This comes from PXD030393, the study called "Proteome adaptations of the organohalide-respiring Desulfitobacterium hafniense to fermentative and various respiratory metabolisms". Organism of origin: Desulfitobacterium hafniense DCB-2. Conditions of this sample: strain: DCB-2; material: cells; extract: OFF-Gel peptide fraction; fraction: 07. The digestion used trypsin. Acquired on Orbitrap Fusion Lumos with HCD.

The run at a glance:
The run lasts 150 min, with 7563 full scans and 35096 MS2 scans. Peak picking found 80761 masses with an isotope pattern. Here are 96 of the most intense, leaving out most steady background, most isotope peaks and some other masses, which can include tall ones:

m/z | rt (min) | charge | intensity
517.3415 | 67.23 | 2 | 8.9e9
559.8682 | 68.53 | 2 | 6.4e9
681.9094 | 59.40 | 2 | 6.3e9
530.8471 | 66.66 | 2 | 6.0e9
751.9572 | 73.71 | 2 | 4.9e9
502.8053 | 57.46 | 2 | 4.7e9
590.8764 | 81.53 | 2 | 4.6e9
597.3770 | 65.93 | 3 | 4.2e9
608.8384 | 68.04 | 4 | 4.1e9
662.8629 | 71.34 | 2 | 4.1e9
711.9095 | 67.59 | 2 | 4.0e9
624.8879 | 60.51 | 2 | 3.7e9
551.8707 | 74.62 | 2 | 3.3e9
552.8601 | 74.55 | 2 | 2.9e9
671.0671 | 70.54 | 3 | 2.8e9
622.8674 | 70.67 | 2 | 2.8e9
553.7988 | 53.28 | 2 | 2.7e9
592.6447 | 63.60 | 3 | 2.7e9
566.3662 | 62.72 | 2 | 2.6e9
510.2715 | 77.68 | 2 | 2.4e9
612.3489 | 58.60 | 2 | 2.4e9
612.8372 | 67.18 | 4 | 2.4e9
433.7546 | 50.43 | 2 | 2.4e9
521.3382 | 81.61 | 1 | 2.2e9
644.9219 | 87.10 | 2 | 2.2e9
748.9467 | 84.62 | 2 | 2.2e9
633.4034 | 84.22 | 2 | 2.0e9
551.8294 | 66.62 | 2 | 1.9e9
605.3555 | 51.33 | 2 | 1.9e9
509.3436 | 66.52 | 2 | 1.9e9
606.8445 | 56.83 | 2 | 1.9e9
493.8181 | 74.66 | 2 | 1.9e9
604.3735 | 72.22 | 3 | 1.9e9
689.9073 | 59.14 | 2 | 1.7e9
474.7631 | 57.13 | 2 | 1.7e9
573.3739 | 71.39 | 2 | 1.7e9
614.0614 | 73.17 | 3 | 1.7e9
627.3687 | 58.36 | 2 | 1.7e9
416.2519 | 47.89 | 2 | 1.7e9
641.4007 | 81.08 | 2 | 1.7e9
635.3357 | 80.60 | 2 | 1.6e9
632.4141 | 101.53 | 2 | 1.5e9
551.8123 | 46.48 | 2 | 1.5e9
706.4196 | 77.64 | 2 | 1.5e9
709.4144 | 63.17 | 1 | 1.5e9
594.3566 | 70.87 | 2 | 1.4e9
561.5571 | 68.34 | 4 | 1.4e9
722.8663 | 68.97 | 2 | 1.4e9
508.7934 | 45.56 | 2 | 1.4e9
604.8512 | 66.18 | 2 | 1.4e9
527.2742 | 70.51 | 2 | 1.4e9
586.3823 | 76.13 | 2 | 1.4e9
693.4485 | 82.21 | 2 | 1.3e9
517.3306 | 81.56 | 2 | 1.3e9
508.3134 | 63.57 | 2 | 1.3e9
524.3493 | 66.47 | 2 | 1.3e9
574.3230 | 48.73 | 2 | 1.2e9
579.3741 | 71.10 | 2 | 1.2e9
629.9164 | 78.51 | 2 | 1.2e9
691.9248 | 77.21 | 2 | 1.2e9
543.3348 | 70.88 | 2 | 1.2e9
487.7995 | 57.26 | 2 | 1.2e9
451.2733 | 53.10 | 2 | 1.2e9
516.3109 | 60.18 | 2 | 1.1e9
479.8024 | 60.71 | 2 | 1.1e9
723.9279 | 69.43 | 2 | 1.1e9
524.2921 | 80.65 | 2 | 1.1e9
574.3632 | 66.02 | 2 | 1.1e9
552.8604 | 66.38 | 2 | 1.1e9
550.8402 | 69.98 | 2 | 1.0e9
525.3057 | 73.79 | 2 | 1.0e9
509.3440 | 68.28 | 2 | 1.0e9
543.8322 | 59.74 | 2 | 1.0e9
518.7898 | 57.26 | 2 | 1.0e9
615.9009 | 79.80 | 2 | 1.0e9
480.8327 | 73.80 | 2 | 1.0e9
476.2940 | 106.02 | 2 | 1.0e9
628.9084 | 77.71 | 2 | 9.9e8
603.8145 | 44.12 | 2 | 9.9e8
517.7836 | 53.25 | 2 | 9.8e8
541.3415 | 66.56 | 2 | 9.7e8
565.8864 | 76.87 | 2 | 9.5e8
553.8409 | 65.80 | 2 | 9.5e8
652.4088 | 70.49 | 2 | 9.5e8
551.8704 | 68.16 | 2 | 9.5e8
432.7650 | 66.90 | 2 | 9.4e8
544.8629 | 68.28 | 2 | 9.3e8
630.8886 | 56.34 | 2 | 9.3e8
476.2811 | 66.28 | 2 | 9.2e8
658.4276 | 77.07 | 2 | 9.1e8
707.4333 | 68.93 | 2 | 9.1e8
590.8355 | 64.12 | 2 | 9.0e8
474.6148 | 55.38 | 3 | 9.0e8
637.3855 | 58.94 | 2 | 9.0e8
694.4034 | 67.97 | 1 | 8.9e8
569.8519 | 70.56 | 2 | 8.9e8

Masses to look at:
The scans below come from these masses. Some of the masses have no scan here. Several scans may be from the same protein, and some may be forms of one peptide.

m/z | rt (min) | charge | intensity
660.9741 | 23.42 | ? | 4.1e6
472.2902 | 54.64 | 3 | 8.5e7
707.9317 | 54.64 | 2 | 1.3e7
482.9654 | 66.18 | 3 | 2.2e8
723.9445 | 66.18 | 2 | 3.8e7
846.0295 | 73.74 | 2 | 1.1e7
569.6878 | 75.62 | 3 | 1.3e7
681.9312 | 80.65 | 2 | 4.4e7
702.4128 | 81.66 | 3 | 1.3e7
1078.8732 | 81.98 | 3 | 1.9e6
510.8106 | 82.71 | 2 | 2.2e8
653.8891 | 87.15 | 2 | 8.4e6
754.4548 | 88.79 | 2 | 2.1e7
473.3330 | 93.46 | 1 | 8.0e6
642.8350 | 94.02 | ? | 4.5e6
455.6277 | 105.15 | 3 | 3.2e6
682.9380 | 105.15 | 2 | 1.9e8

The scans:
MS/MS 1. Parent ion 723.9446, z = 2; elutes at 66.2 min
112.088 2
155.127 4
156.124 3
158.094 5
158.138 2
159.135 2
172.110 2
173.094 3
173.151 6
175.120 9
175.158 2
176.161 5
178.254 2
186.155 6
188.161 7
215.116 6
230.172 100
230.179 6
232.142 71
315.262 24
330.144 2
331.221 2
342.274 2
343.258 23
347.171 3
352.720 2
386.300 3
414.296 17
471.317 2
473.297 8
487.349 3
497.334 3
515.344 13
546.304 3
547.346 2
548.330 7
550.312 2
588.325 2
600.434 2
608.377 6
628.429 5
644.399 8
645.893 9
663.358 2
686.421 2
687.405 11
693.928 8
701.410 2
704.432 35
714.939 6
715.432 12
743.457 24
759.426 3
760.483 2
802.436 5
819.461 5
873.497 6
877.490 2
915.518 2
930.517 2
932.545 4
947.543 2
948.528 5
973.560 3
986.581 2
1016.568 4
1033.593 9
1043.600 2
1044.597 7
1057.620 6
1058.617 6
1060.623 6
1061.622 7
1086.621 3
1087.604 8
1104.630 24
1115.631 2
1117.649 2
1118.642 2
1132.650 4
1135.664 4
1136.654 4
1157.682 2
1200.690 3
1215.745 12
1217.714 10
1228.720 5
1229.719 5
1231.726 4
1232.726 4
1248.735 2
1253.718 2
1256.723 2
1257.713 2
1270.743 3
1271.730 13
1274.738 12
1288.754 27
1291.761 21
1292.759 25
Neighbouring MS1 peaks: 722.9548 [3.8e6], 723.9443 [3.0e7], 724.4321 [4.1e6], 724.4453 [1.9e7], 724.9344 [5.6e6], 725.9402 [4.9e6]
Best hit: [TMT6plex]-IATLDK[TMT6plex]DGR
Match confidence: 99%
Protein: DNA-directed RNA polymerase subunit alpha (rpoA, B8G1Z4)
Matched peaks:
175.120: y1+ +R
232.142: y2+ +G
347.171: y3+ +D
704.432: y4+ +K[TMT6plex]
352.720: y4++
819.461: y5+ +D
932.545: y6+ +L
1033.593: y7+ +T
1104.630: y8+ +A
343.258: b1+ +[TMT6plex]-I
414.296: b2+ +A
515.344: b3+ +T
628.429: b4+ +L
743.457: b5+ +D
1215.745: b7+ +K[TMT6plex]D
608.377: b7++
158.094: y1-NH3+
215.116: y2-NH3+
330.144: y3-NH3+
686.421: y4-H2O+
687.405: y4-NH3+
802.436: y5-NH3+
915.518: y6-NH3+
1016.568: y7-NH3+
1086.621: y8-H2O+
1087.604: y8-NH3+
497.334: b3-H2O+
315.262: a1+
386.300: a2+
487.349: a3+
600.434: a4+
714.939: p-H2O++
715.432: p-NH3++
173.094: int AT
473.297: int DK[TMT6plex]
588.325: int DK[TMT6plex]D
701.410: int LDK[TMT6plex]D
112.088: Imm-R-NH3
230.172: intact tag

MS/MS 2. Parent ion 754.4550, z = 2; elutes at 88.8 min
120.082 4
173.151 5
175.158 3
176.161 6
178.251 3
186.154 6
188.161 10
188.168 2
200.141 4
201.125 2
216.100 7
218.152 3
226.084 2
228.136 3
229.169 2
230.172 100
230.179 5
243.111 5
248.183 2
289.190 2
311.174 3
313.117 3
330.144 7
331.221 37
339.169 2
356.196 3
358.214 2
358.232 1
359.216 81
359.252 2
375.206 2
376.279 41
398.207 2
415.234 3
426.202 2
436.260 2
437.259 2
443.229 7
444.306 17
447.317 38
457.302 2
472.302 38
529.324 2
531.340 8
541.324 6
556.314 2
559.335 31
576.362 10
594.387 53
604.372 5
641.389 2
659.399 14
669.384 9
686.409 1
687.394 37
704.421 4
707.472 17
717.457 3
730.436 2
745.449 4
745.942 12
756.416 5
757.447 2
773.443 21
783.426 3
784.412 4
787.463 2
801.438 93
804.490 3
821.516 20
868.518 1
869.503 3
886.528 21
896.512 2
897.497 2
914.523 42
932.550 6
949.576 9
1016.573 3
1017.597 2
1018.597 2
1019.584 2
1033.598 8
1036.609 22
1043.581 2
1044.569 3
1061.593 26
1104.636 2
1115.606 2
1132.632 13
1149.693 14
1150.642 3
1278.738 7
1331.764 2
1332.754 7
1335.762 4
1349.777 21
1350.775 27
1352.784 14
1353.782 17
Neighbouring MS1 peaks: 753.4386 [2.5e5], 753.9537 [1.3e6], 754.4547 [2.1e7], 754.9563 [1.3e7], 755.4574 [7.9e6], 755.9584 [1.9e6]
Best hit: [TMT6plex]-ELSQNIFAK[TMT6plex]
Match confidence: 99%
Protein: Methyl-accepting chemotaxis sensory transducer (Dhaf_2177, B8FSK0)
Matched peaks:
376.279: y1+ +K[TMT6plex]
447.317: y2+ +A
594.387: y3+ +F
707.472: y4+ +I
821.516: y5+ +N
949.576: y6+ +Q
1036.609: y7+ +S
1149.693: y8+ +L
359.216: b1+ +[TMT6plex]-E
472.302: b2+ +L
559.335: b3+ +S
687.394: b4+ +Q
801.438: b5+ +N
914.523: b6+ +I
1061.593: b7+ +F
1132.632: b8+ +A
359.252: y1-NH3+
804.490: y5-NH3+
932.550: y6-NH3+
1018.597: y7-H2O+
1019.584: y7-NH3+
541.324: b3-H2O+
669.384: b4-H2O+
783.426: b5-H2O+
784.412: b5-NH3+
896.512: b6-H2O+
897.497: b6-NH3+
1043.581: b7-H2O+
1044.569: b7-NH3+
1115.606: b8-NH3+
331.221: a1+
444.306: a2+
531.340: a3+
659.399: a4+
773.443: a5+
886.528: a6+
1033.598: a7+
1104.636: a8+
745.449: p-H2O++
745.942: p-NH3++
200.141: int NI-CO
201.125: int LS
216.100: int SQ
228.136: int NI
243.111: int QN
330.144: int SQN
356.196: int QNI
375.206: int NIF
443.229: int LSQN
120.082: Imm-F
230.172: intact tag

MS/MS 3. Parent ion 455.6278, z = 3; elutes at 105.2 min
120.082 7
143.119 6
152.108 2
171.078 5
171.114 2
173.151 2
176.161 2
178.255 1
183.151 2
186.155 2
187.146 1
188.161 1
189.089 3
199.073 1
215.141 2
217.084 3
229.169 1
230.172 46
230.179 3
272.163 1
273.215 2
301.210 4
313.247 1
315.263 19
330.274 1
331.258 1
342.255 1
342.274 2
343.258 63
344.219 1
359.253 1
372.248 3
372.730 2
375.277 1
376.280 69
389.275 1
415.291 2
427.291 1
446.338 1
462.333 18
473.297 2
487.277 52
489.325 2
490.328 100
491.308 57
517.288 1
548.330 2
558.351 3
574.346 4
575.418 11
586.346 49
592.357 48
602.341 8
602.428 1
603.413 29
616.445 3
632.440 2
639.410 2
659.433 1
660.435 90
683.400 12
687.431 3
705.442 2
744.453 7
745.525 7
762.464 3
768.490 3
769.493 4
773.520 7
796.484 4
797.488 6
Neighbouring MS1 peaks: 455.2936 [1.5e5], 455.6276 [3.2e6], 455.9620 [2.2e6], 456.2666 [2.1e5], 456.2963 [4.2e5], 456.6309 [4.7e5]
Best hit: [TMT6plex]-LFIGLTDK[TMT6plex]
Match confidence: 99%
Protein: DNA-directed RNA polymerase subunit alpha (rpoA, B8G1Z4)
Matched peaks:
376.280: y1+ +K[TMT6plex]
491.308: y2+ +D
592.357: y3+ +T
705.442: y4+ +L
762.464: y5+ +G
343.258: b1+ +[TMT6plex]-L
490.328: b2+ +F
603.413: b3+ +I
660.435: b4+ +G
773.520: b5+ +L
359.253: y1-NH3+
473.297: y2-H2O+
574.346: y3-H2O+
687.431: y4-H2O+
344.219: y4-H2O++
744.453: y5-H2O+
372.730: y5-H2O++
315.263: a1+
462.333: a2+
575.418: a3+
632.440: a4+
745.525: a5+
143.119: int IG-CO
171.114: int IG
187.146: int LT-CO
189.089: int TD-CO
199.073: int TD-H2O
215.141: int LT
217.084: int TD
272.163: int GLT
120.082: Imm-F
230.172: intact tag

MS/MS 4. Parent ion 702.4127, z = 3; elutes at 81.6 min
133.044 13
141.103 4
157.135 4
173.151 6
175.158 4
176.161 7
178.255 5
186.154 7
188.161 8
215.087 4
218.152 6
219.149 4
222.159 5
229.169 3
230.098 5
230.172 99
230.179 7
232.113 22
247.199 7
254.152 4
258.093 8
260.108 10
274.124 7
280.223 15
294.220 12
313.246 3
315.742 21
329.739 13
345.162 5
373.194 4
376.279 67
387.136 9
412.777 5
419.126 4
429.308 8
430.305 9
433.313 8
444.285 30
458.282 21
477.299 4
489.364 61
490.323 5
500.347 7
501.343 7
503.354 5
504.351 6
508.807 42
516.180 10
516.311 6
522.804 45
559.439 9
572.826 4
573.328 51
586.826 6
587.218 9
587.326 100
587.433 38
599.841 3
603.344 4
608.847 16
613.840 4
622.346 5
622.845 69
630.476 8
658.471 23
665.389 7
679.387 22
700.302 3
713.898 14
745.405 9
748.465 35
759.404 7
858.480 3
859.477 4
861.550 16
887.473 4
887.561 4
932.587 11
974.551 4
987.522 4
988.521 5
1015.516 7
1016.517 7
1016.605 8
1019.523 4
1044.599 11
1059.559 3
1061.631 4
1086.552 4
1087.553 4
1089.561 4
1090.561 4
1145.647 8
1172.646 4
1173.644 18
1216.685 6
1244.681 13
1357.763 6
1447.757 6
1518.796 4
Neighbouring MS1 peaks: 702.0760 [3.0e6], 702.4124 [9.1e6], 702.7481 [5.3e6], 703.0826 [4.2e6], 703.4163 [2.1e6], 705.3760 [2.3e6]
Best hit: [TMT6plex]-K[TMT6plex]APC[Carbamidomethyl]EEALC[Carbamidomethyl]VIK[TMT6plex]
Match confidence: 99%
Protein: Methyl-accepting chemotaxis sensory transducer (Dhaf_2177, B8FSK0)
Matched peaks:
376.279: y1+ +K[TMT6plex]
489.364: y2+ +I
748.465: y4+ +C[Carbamidomethyl]V
861.550: y5+ +L
932.587: y6+ +A
1061.631: y7+ +E
1447.757: y10+ +PC[Carbamidomethyl]E
1518.796: y11+ +A
587.433: b1+ +[TMT6plex]-K[TMT6plex]
294.220: b1++
658.471: b2+ +A
329.739: b2++
458.282: b4++ +PC[Carbamidomethyl]
1044.599: b5+ +E
522.804: b5++
1173.644: b6+ +E
587.326: b6++
1244.681: b7+ +A
622.845: b7++
1357.763: b8+ +L
679.387: b8++
759.404: b9++ +C[Carbamidomethyl]
613.840: b7-H2O++
559.439: a1+
630.476: a2+
1016.605: a5+
1145.647: a6+
1216.685: a7+
230.098: int PC[Carbamidomethyl]-CO
232.113: int C[Carbamidomethyl]V-CO
258.093: int PC[Carbamidomethyl]
260.108: int C[Carbamidomethyl]V
274.124: int LC[Carbamidomethyl]
345.162: int ALC[Carbamidomethyl]
373.194: int LC[Carbamidomethyl]V
387.136: int PC[Carbamidomethyl]E
419.126: int C[Carbamidomethyl]EE
516.180: int PC[Carbamidomethyl]EE
587.218: int PC[Carbamidomethyl]EEA
700.302: int PC[Carbamidomethyl]EEAL
133.044: Imm-C(cam)
230.172: intact tag

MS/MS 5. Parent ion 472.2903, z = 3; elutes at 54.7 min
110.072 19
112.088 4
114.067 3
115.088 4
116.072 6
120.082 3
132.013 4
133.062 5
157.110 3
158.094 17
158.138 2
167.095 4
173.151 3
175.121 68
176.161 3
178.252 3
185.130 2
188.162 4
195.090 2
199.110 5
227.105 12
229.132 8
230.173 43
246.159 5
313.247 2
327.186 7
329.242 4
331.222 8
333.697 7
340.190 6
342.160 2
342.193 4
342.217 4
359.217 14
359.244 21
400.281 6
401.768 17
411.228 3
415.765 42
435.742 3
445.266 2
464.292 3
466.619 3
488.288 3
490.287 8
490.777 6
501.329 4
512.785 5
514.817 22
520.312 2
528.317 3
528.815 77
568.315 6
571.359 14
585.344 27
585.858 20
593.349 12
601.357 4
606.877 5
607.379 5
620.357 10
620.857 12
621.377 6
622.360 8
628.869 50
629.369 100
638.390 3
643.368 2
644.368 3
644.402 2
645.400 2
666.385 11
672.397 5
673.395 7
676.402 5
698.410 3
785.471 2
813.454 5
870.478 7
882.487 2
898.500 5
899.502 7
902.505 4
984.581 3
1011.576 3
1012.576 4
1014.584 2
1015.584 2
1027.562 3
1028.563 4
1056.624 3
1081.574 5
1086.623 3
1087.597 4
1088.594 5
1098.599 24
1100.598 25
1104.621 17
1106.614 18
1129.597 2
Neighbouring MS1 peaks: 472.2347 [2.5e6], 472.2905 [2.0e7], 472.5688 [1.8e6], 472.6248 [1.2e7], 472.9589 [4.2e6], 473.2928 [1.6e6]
Best hit: [TMT6plex]-ENK[TMT6plex]PELAR
Match confidence: 99%
Protein: Methyl-accepting chemotaxis sensory transducer (Dhaf_2177, B8FSK0)
Matched peaks:
175.121: y1+ +R
246.159: y2+ +A
359.244: y3+ +L
488.288: y4+ +E
585.344: y5+ +P
359.217: b1+ +[TMT6plex]-E
415.765: b3++ +NK[TMT6plex]
464.292: b4++ +P
1056.624: b5+ +E
528.815: b5++
157.110: y1-H2O+
158.094: y1-NH3+
229.132: y2-NH3+
342.217: y3-NH3+
568.315: y5-NH3+
520.312: y7-NH3++
331.222: a1+
445.266: a2+
466.619: p-NH3+++
340.190: int PEL
411.228: int PELA
698.410: int NK[TMT6plex]PE
112.088: Imm-R-NH3
230.173: intact tag

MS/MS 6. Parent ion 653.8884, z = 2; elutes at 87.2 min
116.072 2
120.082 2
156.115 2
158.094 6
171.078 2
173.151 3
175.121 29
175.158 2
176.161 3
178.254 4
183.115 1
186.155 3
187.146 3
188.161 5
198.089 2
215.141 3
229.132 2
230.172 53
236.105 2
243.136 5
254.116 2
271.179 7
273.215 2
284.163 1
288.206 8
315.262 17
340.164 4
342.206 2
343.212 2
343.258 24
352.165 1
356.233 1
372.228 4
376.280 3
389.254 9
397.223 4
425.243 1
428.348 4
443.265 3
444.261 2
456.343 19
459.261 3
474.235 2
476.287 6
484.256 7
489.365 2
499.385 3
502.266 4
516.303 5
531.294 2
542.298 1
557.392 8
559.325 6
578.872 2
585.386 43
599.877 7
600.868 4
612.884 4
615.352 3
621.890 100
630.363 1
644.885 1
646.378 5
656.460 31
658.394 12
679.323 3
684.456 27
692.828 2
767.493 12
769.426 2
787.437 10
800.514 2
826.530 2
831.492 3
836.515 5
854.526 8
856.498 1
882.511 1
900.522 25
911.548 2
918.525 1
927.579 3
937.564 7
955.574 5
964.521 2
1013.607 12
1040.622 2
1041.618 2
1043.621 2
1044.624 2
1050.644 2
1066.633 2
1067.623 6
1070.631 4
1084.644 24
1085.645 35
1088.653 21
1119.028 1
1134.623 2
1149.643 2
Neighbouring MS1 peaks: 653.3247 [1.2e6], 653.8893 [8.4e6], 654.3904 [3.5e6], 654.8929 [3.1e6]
Best hit: [TMT6plex]-LLEVM[Oxidation]STLR
Match confidence: 99%
Protein: MazG family protein (Dhaf_0134, B8FZC0)
Matched peaks:
175.121: y1+ +R
288.206: y2+ +L
389.254: y3+ +T
476.287: y4+ +S
964.521: y8+
343.258: b1+ +[TMT6plex]-L
456.343: b2+ +L
585.386: b3+ +E
684.456: b4+ +V
831.492: b5+ +M[Oxidation]
918.525: b6+ +S
158.094: y1-NH3+
271.179: y2-NH3+
372.228: y3-NH3+
459.261: y4-NH3+
559.325: y5-CH4SO+
658.394: y6-CH4SO+
787.437: y7-CH4SO+
767.493: b5-CH4SO+
854.526: b6-CH4SO+
900.522: b6-H2O+
955.574: b7-CH4SO+
315.262: a1+
428.348: a2+
557.392: a3+
656.460: a4+
621.890: p-CH4SO++
644.885: p-H2O++
342.206: int LEV
230.172: intact tag

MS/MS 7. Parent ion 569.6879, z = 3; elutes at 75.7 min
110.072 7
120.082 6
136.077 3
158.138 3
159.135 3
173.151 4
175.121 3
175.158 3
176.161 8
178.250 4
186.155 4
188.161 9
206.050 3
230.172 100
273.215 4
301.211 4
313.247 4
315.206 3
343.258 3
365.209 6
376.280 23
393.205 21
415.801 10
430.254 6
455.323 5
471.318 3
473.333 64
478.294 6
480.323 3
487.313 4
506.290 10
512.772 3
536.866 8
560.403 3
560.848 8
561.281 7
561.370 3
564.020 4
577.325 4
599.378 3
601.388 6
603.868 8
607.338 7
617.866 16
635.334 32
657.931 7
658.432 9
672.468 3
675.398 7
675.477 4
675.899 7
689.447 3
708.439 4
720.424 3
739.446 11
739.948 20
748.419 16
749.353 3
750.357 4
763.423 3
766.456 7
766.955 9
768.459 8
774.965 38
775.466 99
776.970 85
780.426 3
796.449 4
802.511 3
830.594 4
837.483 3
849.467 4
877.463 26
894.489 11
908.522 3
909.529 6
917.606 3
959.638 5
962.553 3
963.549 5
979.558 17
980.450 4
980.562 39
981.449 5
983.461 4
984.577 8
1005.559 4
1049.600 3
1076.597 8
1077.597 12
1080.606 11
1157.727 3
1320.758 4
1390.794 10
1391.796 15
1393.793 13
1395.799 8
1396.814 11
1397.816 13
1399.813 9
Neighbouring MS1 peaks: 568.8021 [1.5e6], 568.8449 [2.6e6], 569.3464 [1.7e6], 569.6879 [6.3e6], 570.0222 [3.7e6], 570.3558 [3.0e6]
Best hit: [TMT6plex]-M[Dioxidation]LEIEK[TMT6plex]PK[TMT6plex]
Match confidence: 90%
Protein: DNA-directed RNA polymerase subunit alpha (rpoA, B8G1Z4)
Matched peaks:
376.280: y1+ +K[TMT6plex]
473.333: y2+ +P
830.594: y3+ +K[TMT6plex]
415.801: y3++
959.638: y4+ +E
480.323: y4++
536.866: y5++ +I
601.388: y6++ +E
657.931: y7++ +L
393.205: b1+ +[TMT6plex]-M[Dioxidation]
506.290: b2+ +L
635.334: b3+ +E
748.419: b4+ +I
877.463: b5+ +E
617.866: b6++ +K[TMT6plex]
455.323: y2-H2O+
471.318: y4-H2O++
365.209: a1+
478.294: a2+
607.338: a3+
720.424: a4+
849.467: a5+
230.172: intact tag
658.432: y7++ isotope

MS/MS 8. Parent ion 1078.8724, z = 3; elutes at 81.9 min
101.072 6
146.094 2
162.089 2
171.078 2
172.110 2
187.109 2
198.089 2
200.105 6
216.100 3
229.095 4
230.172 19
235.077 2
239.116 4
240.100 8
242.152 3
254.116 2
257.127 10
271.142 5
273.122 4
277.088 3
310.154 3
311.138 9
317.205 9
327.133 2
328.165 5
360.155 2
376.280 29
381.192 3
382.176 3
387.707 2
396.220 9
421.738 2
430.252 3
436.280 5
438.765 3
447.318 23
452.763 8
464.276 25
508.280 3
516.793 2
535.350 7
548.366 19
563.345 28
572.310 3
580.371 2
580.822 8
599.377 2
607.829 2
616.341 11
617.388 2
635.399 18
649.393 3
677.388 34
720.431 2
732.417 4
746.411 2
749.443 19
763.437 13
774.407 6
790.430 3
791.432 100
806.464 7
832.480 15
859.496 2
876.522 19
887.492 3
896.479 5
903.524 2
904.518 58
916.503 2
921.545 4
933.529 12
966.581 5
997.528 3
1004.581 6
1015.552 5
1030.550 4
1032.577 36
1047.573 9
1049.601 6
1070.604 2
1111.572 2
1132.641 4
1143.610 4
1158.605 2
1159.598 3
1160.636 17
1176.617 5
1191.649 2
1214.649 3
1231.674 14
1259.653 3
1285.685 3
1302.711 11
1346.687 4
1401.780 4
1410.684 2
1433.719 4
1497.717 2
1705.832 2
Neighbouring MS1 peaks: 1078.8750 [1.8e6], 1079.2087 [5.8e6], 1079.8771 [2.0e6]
Best hit: [TMT6plex]-SFVNNIQQAAVSGQSSM[Oxidation]ENTM[Oxidation]NSTAK[TMT6plex]
Match confidence: 99%
Protein: Methyl-accepting chemotaxis sensory transducer (Dhaf_2177, B8FSK0)
Matched peaks:
376.280: y1+ +K[TMT6plex]
447.318: y2+ +A
548.366: y3+ +T
635.399: y4+ +S
749.443: y5+ +N
896.479: y6+ +M[Oxidation]
997.528: y7+ +T
1111.572: y8+ +N
317.205: b1+ +[TMT6plex]-S
464.276: b2+ +F
563.345: b3+ +V
677.388: b4+ +N
791.432: b5+ +N
904.518: b6+ +I
1032.577: b7+ +Q
1160.636: b8+ +Q
1231.674: b9+ +A
1302.711: b10+ +A
1401.780: b11+ +V
617.388: y4-H2O+
732.417: y5-NH3+
832.480: y6-CH4SO+
933.529: y7-CH4SO+
1047.573: y8-CH4SO+
1176.617: y9-CH4SO+
1410.684: y11-CH4SO+
1497.717: y12-CH4SO+
774.407: b5-NH3+
887.492: b6-NH3+
1015.552: b7-NH3+
1143.610: b8-NH3+
1214.649: b9-NH3+
1285.685: b10-NH3+
436.280: a2+
535.350: a3+
649.393: a4+
763.437: a5+
876.522: a6+
1004.581: a7+
1132.641: a8+
172.110: int QA-CO
187.109: int VS
198.089: int QS-H2O
200.105: int QA
216.100: int QS
229.095: int NN
235.077: int SM[Oxidation]
242.152: int IQ
257.127: int QQ
271.142: int QAA
273.122: int SGQ
277.088: int M[Oxidation]E
328.165: int VNN
360.155: int SGQS
101.072: Imm-Q
230.172: intact tag

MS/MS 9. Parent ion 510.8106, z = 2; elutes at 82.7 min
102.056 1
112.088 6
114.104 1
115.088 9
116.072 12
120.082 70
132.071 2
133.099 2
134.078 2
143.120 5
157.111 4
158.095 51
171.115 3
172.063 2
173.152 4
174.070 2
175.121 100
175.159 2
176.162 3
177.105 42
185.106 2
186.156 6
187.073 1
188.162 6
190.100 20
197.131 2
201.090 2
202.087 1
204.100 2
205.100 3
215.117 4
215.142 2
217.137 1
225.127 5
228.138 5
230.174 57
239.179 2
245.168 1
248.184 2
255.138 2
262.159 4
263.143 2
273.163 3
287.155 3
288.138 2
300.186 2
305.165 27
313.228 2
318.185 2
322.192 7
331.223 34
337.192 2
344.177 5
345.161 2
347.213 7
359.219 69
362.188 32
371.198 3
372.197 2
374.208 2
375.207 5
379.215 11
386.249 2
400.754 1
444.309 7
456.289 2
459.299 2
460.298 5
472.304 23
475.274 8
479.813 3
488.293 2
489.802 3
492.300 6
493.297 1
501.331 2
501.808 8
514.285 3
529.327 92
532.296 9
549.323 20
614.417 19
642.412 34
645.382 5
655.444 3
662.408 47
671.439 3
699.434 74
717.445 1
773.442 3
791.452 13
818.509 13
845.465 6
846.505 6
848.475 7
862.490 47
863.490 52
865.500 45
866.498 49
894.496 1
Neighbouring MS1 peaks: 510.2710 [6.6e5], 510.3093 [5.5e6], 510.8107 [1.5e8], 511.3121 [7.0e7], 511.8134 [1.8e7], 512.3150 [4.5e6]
Best hit: [TMT6plex]-ELGLGFR
Match confidence: 99%
Protein: DNA-directed RNA polymerase subunit alpha (rpoA, B8G1Z4)
Matched peaks:
175.121: y1+ +R
322.192: y2+ +F
379.215: y3+ +G
492.300: y4+ +L
549.323: y5+ +G
662.408: y6+ +L
359.219: b1+ +[TMT6plex]-E
472.304: b2+ +L
529.327: b3+ +G
642.412: b4+ +L
699.434: b5+ +G
846.505: b6+ +F
157.111: y1-H2O+
158.095: y1-NH3+
305.165: y2-NH3+
362.188: y3-NH3+
475.274: y4-NH3+
532.296: y5-NH3+
645.382: y6-NH3+
331.223: a1+
444.309: a2+
501.331: a3+
614.417: a4+
671.439: a5+
818.509: a6+
501.808: p-H2O++
143.120: int LG-CO
171.115: int LG
177.105: int GF-CO
205.100: int GF
228.138: int GLG
318.185: int LGF
375.207: int GLGF
102.056: Imm-E
112.088: Imm-R-NH3
120.082: Imm-F
230.174: intact tag

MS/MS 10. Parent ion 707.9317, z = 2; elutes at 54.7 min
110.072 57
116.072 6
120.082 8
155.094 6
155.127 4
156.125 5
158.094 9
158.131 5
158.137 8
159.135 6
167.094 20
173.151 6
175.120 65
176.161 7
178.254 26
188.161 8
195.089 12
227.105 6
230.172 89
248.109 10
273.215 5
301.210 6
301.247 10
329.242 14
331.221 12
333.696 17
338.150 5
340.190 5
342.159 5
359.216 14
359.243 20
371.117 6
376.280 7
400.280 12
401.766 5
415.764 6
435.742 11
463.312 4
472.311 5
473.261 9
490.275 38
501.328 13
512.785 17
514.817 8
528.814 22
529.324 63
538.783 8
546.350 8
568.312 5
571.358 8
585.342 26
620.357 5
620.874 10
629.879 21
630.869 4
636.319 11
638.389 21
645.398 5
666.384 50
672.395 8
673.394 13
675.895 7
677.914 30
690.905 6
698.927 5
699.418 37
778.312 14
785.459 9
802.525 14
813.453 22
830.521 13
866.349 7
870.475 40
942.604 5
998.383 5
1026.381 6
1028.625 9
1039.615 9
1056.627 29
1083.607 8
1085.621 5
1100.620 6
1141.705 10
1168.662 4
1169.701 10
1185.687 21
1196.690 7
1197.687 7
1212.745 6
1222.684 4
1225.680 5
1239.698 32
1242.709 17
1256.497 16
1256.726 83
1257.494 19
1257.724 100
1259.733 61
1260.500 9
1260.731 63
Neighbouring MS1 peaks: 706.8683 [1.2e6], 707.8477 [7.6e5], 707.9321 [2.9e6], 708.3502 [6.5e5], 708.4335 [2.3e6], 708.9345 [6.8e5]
The same neutral mass as scan 5, in a different charge state and at about the same time. Shared peaks include that scan's b1+, b5+, b5++, y1+, y3+ and y5+.
Best hit: [TMT6plex]-ENK[TMT6plex]PELAR
Match confidence: 98%
Protein: Methyl-accepting chemotaxis sensory transducer (Dhaf_2177, B8FSK0)
Matched peaks:
175.120: y1+ +R
359.243: y3+ +LA
585.342: y5+ +PE
942.604: y6+ +K[TMT6plex]
359.216: b1+ +[TMT6plex]-E
473.261: b2+ +N
830.521: b3+ +K[TMT6plex]
1056.627: b5+ +PE
528.814: b5++
1169.701: b6+ +L
620.874: b7++ +A
158.094: y1-NH3+
568.312: y5-NH3+
1039.615: y7-NH3+
331.221: a1+
802.525: a3+
1028.625: a5+
1141.705: a6+
698.927: p-H2O++
699.418: p-NH3++
230.172: intact tag

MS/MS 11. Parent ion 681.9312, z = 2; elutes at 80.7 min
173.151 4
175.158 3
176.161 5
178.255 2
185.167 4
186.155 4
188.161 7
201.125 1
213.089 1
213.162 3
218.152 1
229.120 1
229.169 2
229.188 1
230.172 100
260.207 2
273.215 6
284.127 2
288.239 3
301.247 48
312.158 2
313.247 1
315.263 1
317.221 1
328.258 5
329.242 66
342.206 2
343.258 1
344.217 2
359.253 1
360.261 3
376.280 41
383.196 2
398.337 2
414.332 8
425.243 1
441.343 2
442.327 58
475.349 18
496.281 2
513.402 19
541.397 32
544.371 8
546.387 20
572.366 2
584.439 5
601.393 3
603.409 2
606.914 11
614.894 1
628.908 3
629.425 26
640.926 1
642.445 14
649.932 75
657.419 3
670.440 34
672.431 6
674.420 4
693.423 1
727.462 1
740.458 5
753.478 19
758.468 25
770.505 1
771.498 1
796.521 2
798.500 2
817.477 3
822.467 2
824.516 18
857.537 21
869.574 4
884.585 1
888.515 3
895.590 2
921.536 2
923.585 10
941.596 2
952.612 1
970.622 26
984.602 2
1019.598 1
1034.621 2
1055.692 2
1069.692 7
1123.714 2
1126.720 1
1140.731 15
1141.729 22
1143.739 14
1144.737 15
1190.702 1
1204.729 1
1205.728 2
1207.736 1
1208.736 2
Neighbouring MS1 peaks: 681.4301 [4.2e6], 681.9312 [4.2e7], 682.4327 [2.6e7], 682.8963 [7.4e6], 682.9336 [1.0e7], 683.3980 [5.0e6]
Best hit: [TMT6plex]-VLVEM[Oxidation]AVK[TMT6plex]
Match confidence: 99%
Protein: Methyl-accepting chemotaxis sensory transducer (Dhaf_2177, B8FSK0)
Matched peaks:
376.280: y1+ +K[TMT6plex]
475.349: y2+ +V
546.387: y3+ +A
693.423: y4+ +M[Oxidation]
822.467: y5+ +E
921.536: y6+ +V
1034.621: y7+ +L
329.242: b1+ +[TMT6plex]-V
442.327: b2+ +L
541.397: b3+ +V
670.440: b4+ +E
817.477: b5+ +M[Oxidation]
888.515: b6+ +A
359.253: y1-NH3+
629.425: y4-CH4SO+
758.468: y5-CH4SO+
857.537: y6-CH4SO+
970.622: y7-CH4SO+
753.478: b5-CH4SO+
824.516: b6-CH4SO+
923.585: b7-CH4SO+
301.247: a1+
414.332: a2+
513.402: a3+
642.445: a4+
649.932: p-CH4SO++
342.206: int LVE
230.172: intact tag

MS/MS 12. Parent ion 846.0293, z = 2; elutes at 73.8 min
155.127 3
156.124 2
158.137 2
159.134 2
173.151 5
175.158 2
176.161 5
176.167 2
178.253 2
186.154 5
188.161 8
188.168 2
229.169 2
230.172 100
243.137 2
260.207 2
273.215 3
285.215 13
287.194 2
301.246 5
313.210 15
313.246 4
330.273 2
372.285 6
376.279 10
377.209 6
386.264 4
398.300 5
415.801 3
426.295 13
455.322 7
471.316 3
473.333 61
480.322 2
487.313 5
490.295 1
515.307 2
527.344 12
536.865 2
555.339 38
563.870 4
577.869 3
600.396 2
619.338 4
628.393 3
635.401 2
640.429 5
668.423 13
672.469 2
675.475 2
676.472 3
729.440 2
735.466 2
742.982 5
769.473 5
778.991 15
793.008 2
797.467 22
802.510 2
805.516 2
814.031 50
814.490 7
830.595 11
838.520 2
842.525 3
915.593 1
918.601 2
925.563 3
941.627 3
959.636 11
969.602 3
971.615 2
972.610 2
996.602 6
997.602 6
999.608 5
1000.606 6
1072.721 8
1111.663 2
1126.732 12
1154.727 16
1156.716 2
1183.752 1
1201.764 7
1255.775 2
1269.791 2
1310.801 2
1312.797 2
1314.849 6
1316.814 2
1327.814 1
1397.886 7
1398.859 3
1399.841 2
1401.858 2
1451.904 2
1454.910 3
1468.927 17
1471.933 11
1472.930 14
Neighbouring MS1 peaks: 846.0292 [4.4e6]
Relative to scan 7, the neutral mass is about 16.00 Da lighter. Recurring here: scan 7's y1+, y2+, y3+, y4+, y4++ and y5++. Moved by the same mass: that scan's b1+ to 377.209, b2+ to 490.295, b3+ to 619.338.
Best hit: [TMT6plex]-M[Oxidation]LEIEK[TMT6plex]PK[TMT6plex]
Match confidence: 99%
Protein: DNA-directed RNA polymerase subunit alpha (rpoA, B8G1Z4)
Matched peaks:
376.279: y1+ +K[TMT6plex]
473.333: y2+ +P
830.595: y3+ +K[TMT6plex]
959.636: y4+ +E
480.322: y4++
1072.721: y5+ +I
536.865: y5++
1201.764: y6+ +E
1314.849: y7+ +L
377.209: b1+ +[TMT6plex]-M[Oxidation]
490.295: b2+ +L
619.338: b3+ +E
455.322: y2-H2O+
941.627: y4-H2O+
471.316: y4-H2O++
1183.752: y6-H2O+
426.295: b2-CH4SO+
555.339: b3-CH4SO+
668.423: b4-CH4SO+
797.467: b5-CH4SO+
1154.727: b6-CH4SO+
814.031: p-CH4SO++
230.172: intact tag

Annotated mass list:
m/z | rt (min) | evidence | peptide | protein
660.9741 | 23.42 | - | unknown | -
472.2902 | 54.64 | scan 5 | [TMT6plex]-ENK[TMT6plex]PELAR | Methyl-accepting chemotaxis sensory transducer (B8FSK0)
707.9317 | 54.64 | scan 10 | [TMT6plex]-ENK[TMT6plex]PELAR | Methyl-accepting chemotaxis sensory transducer (B8FSK0)
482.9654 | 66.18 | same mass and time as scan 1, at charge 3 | [TMT6plex]-IATLDK[TMT6plex]DGR | rpoA
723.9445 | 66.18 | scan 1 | [TMT6plex]-IATLDK[TMT6plex]DGR | rpoA
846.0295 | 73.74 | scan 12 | [TMT6plex]-M[Oxidation]LEIEK[TMT6plex]PK[TMT6plex] | rpoA
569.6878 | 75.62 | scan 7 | [TMT6plex]-M[Dioxidation]LEIEK[TMT6plex]PK[TMT6plex] | rpoA
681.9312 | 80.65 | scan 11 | [TMT6plex]-VLVEM[Oxidation]AVK[TMT6plex] | Methyl-accepting chemotaxis sensory transducer (B8FSK0)
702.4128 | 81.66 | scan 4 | [TMT6plex]-K[TMT6plex]APC[Carbamidomethyl]EEALC[Carbamidomethyl]VIK[TMT6plex] | Methyl-accepting chemotaxis sensory transducer (B8FSK0)
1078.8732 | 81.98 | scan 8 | [TMT6plex]-SFVNNIQQAAVSGQSSM[Oxidation]ENTM[Oxidation]NSTAK[TMT6plex] | Methyl-accepting chemotaxis sensory transducer (B8FSK0)
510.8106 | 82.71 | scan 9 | [TMT6plex]-ELGLGFR | rpoA
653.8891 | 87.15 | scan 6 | [TMT6plex]-LLEVM[Oxidation]STLR | MazG family protein (B8FZC0)
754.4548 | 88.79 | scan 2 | [TMT6plex]-ELSQNIFAK[TMT6plex] | Methyl-accepting chemotaxis sensory transducer (B8FSK0)
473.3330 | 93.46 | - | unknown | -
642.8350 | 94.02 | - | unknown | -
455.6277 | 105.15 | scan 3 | [TMT6plex]-LFIGLTDK[TMT6plex] | rpoA
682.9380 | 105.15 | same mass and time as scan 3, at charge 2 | [TMT6plex]-LFIGLTDK[TMT6plex] | rpoA

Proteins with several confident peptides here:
- Scans 1, 3, 7, 9 and 12: 4 peptides of DNA-directed RNA polymerase subunit alpha (rpoA, B8G1Z4). These scans cover residues 1-8, 127-135, 223-230 and 305-311 of its 315 residues.
- Scans 2, 4, 5, 8, 10 and 11: 5 peptides of Methyl-accepting chemotaxis sensory transducer (Dhaf_2177, B8FSK0). These scans cover residues 6-17, 166-173, 232-257, 445-452 and 460-468 of its 493 residues.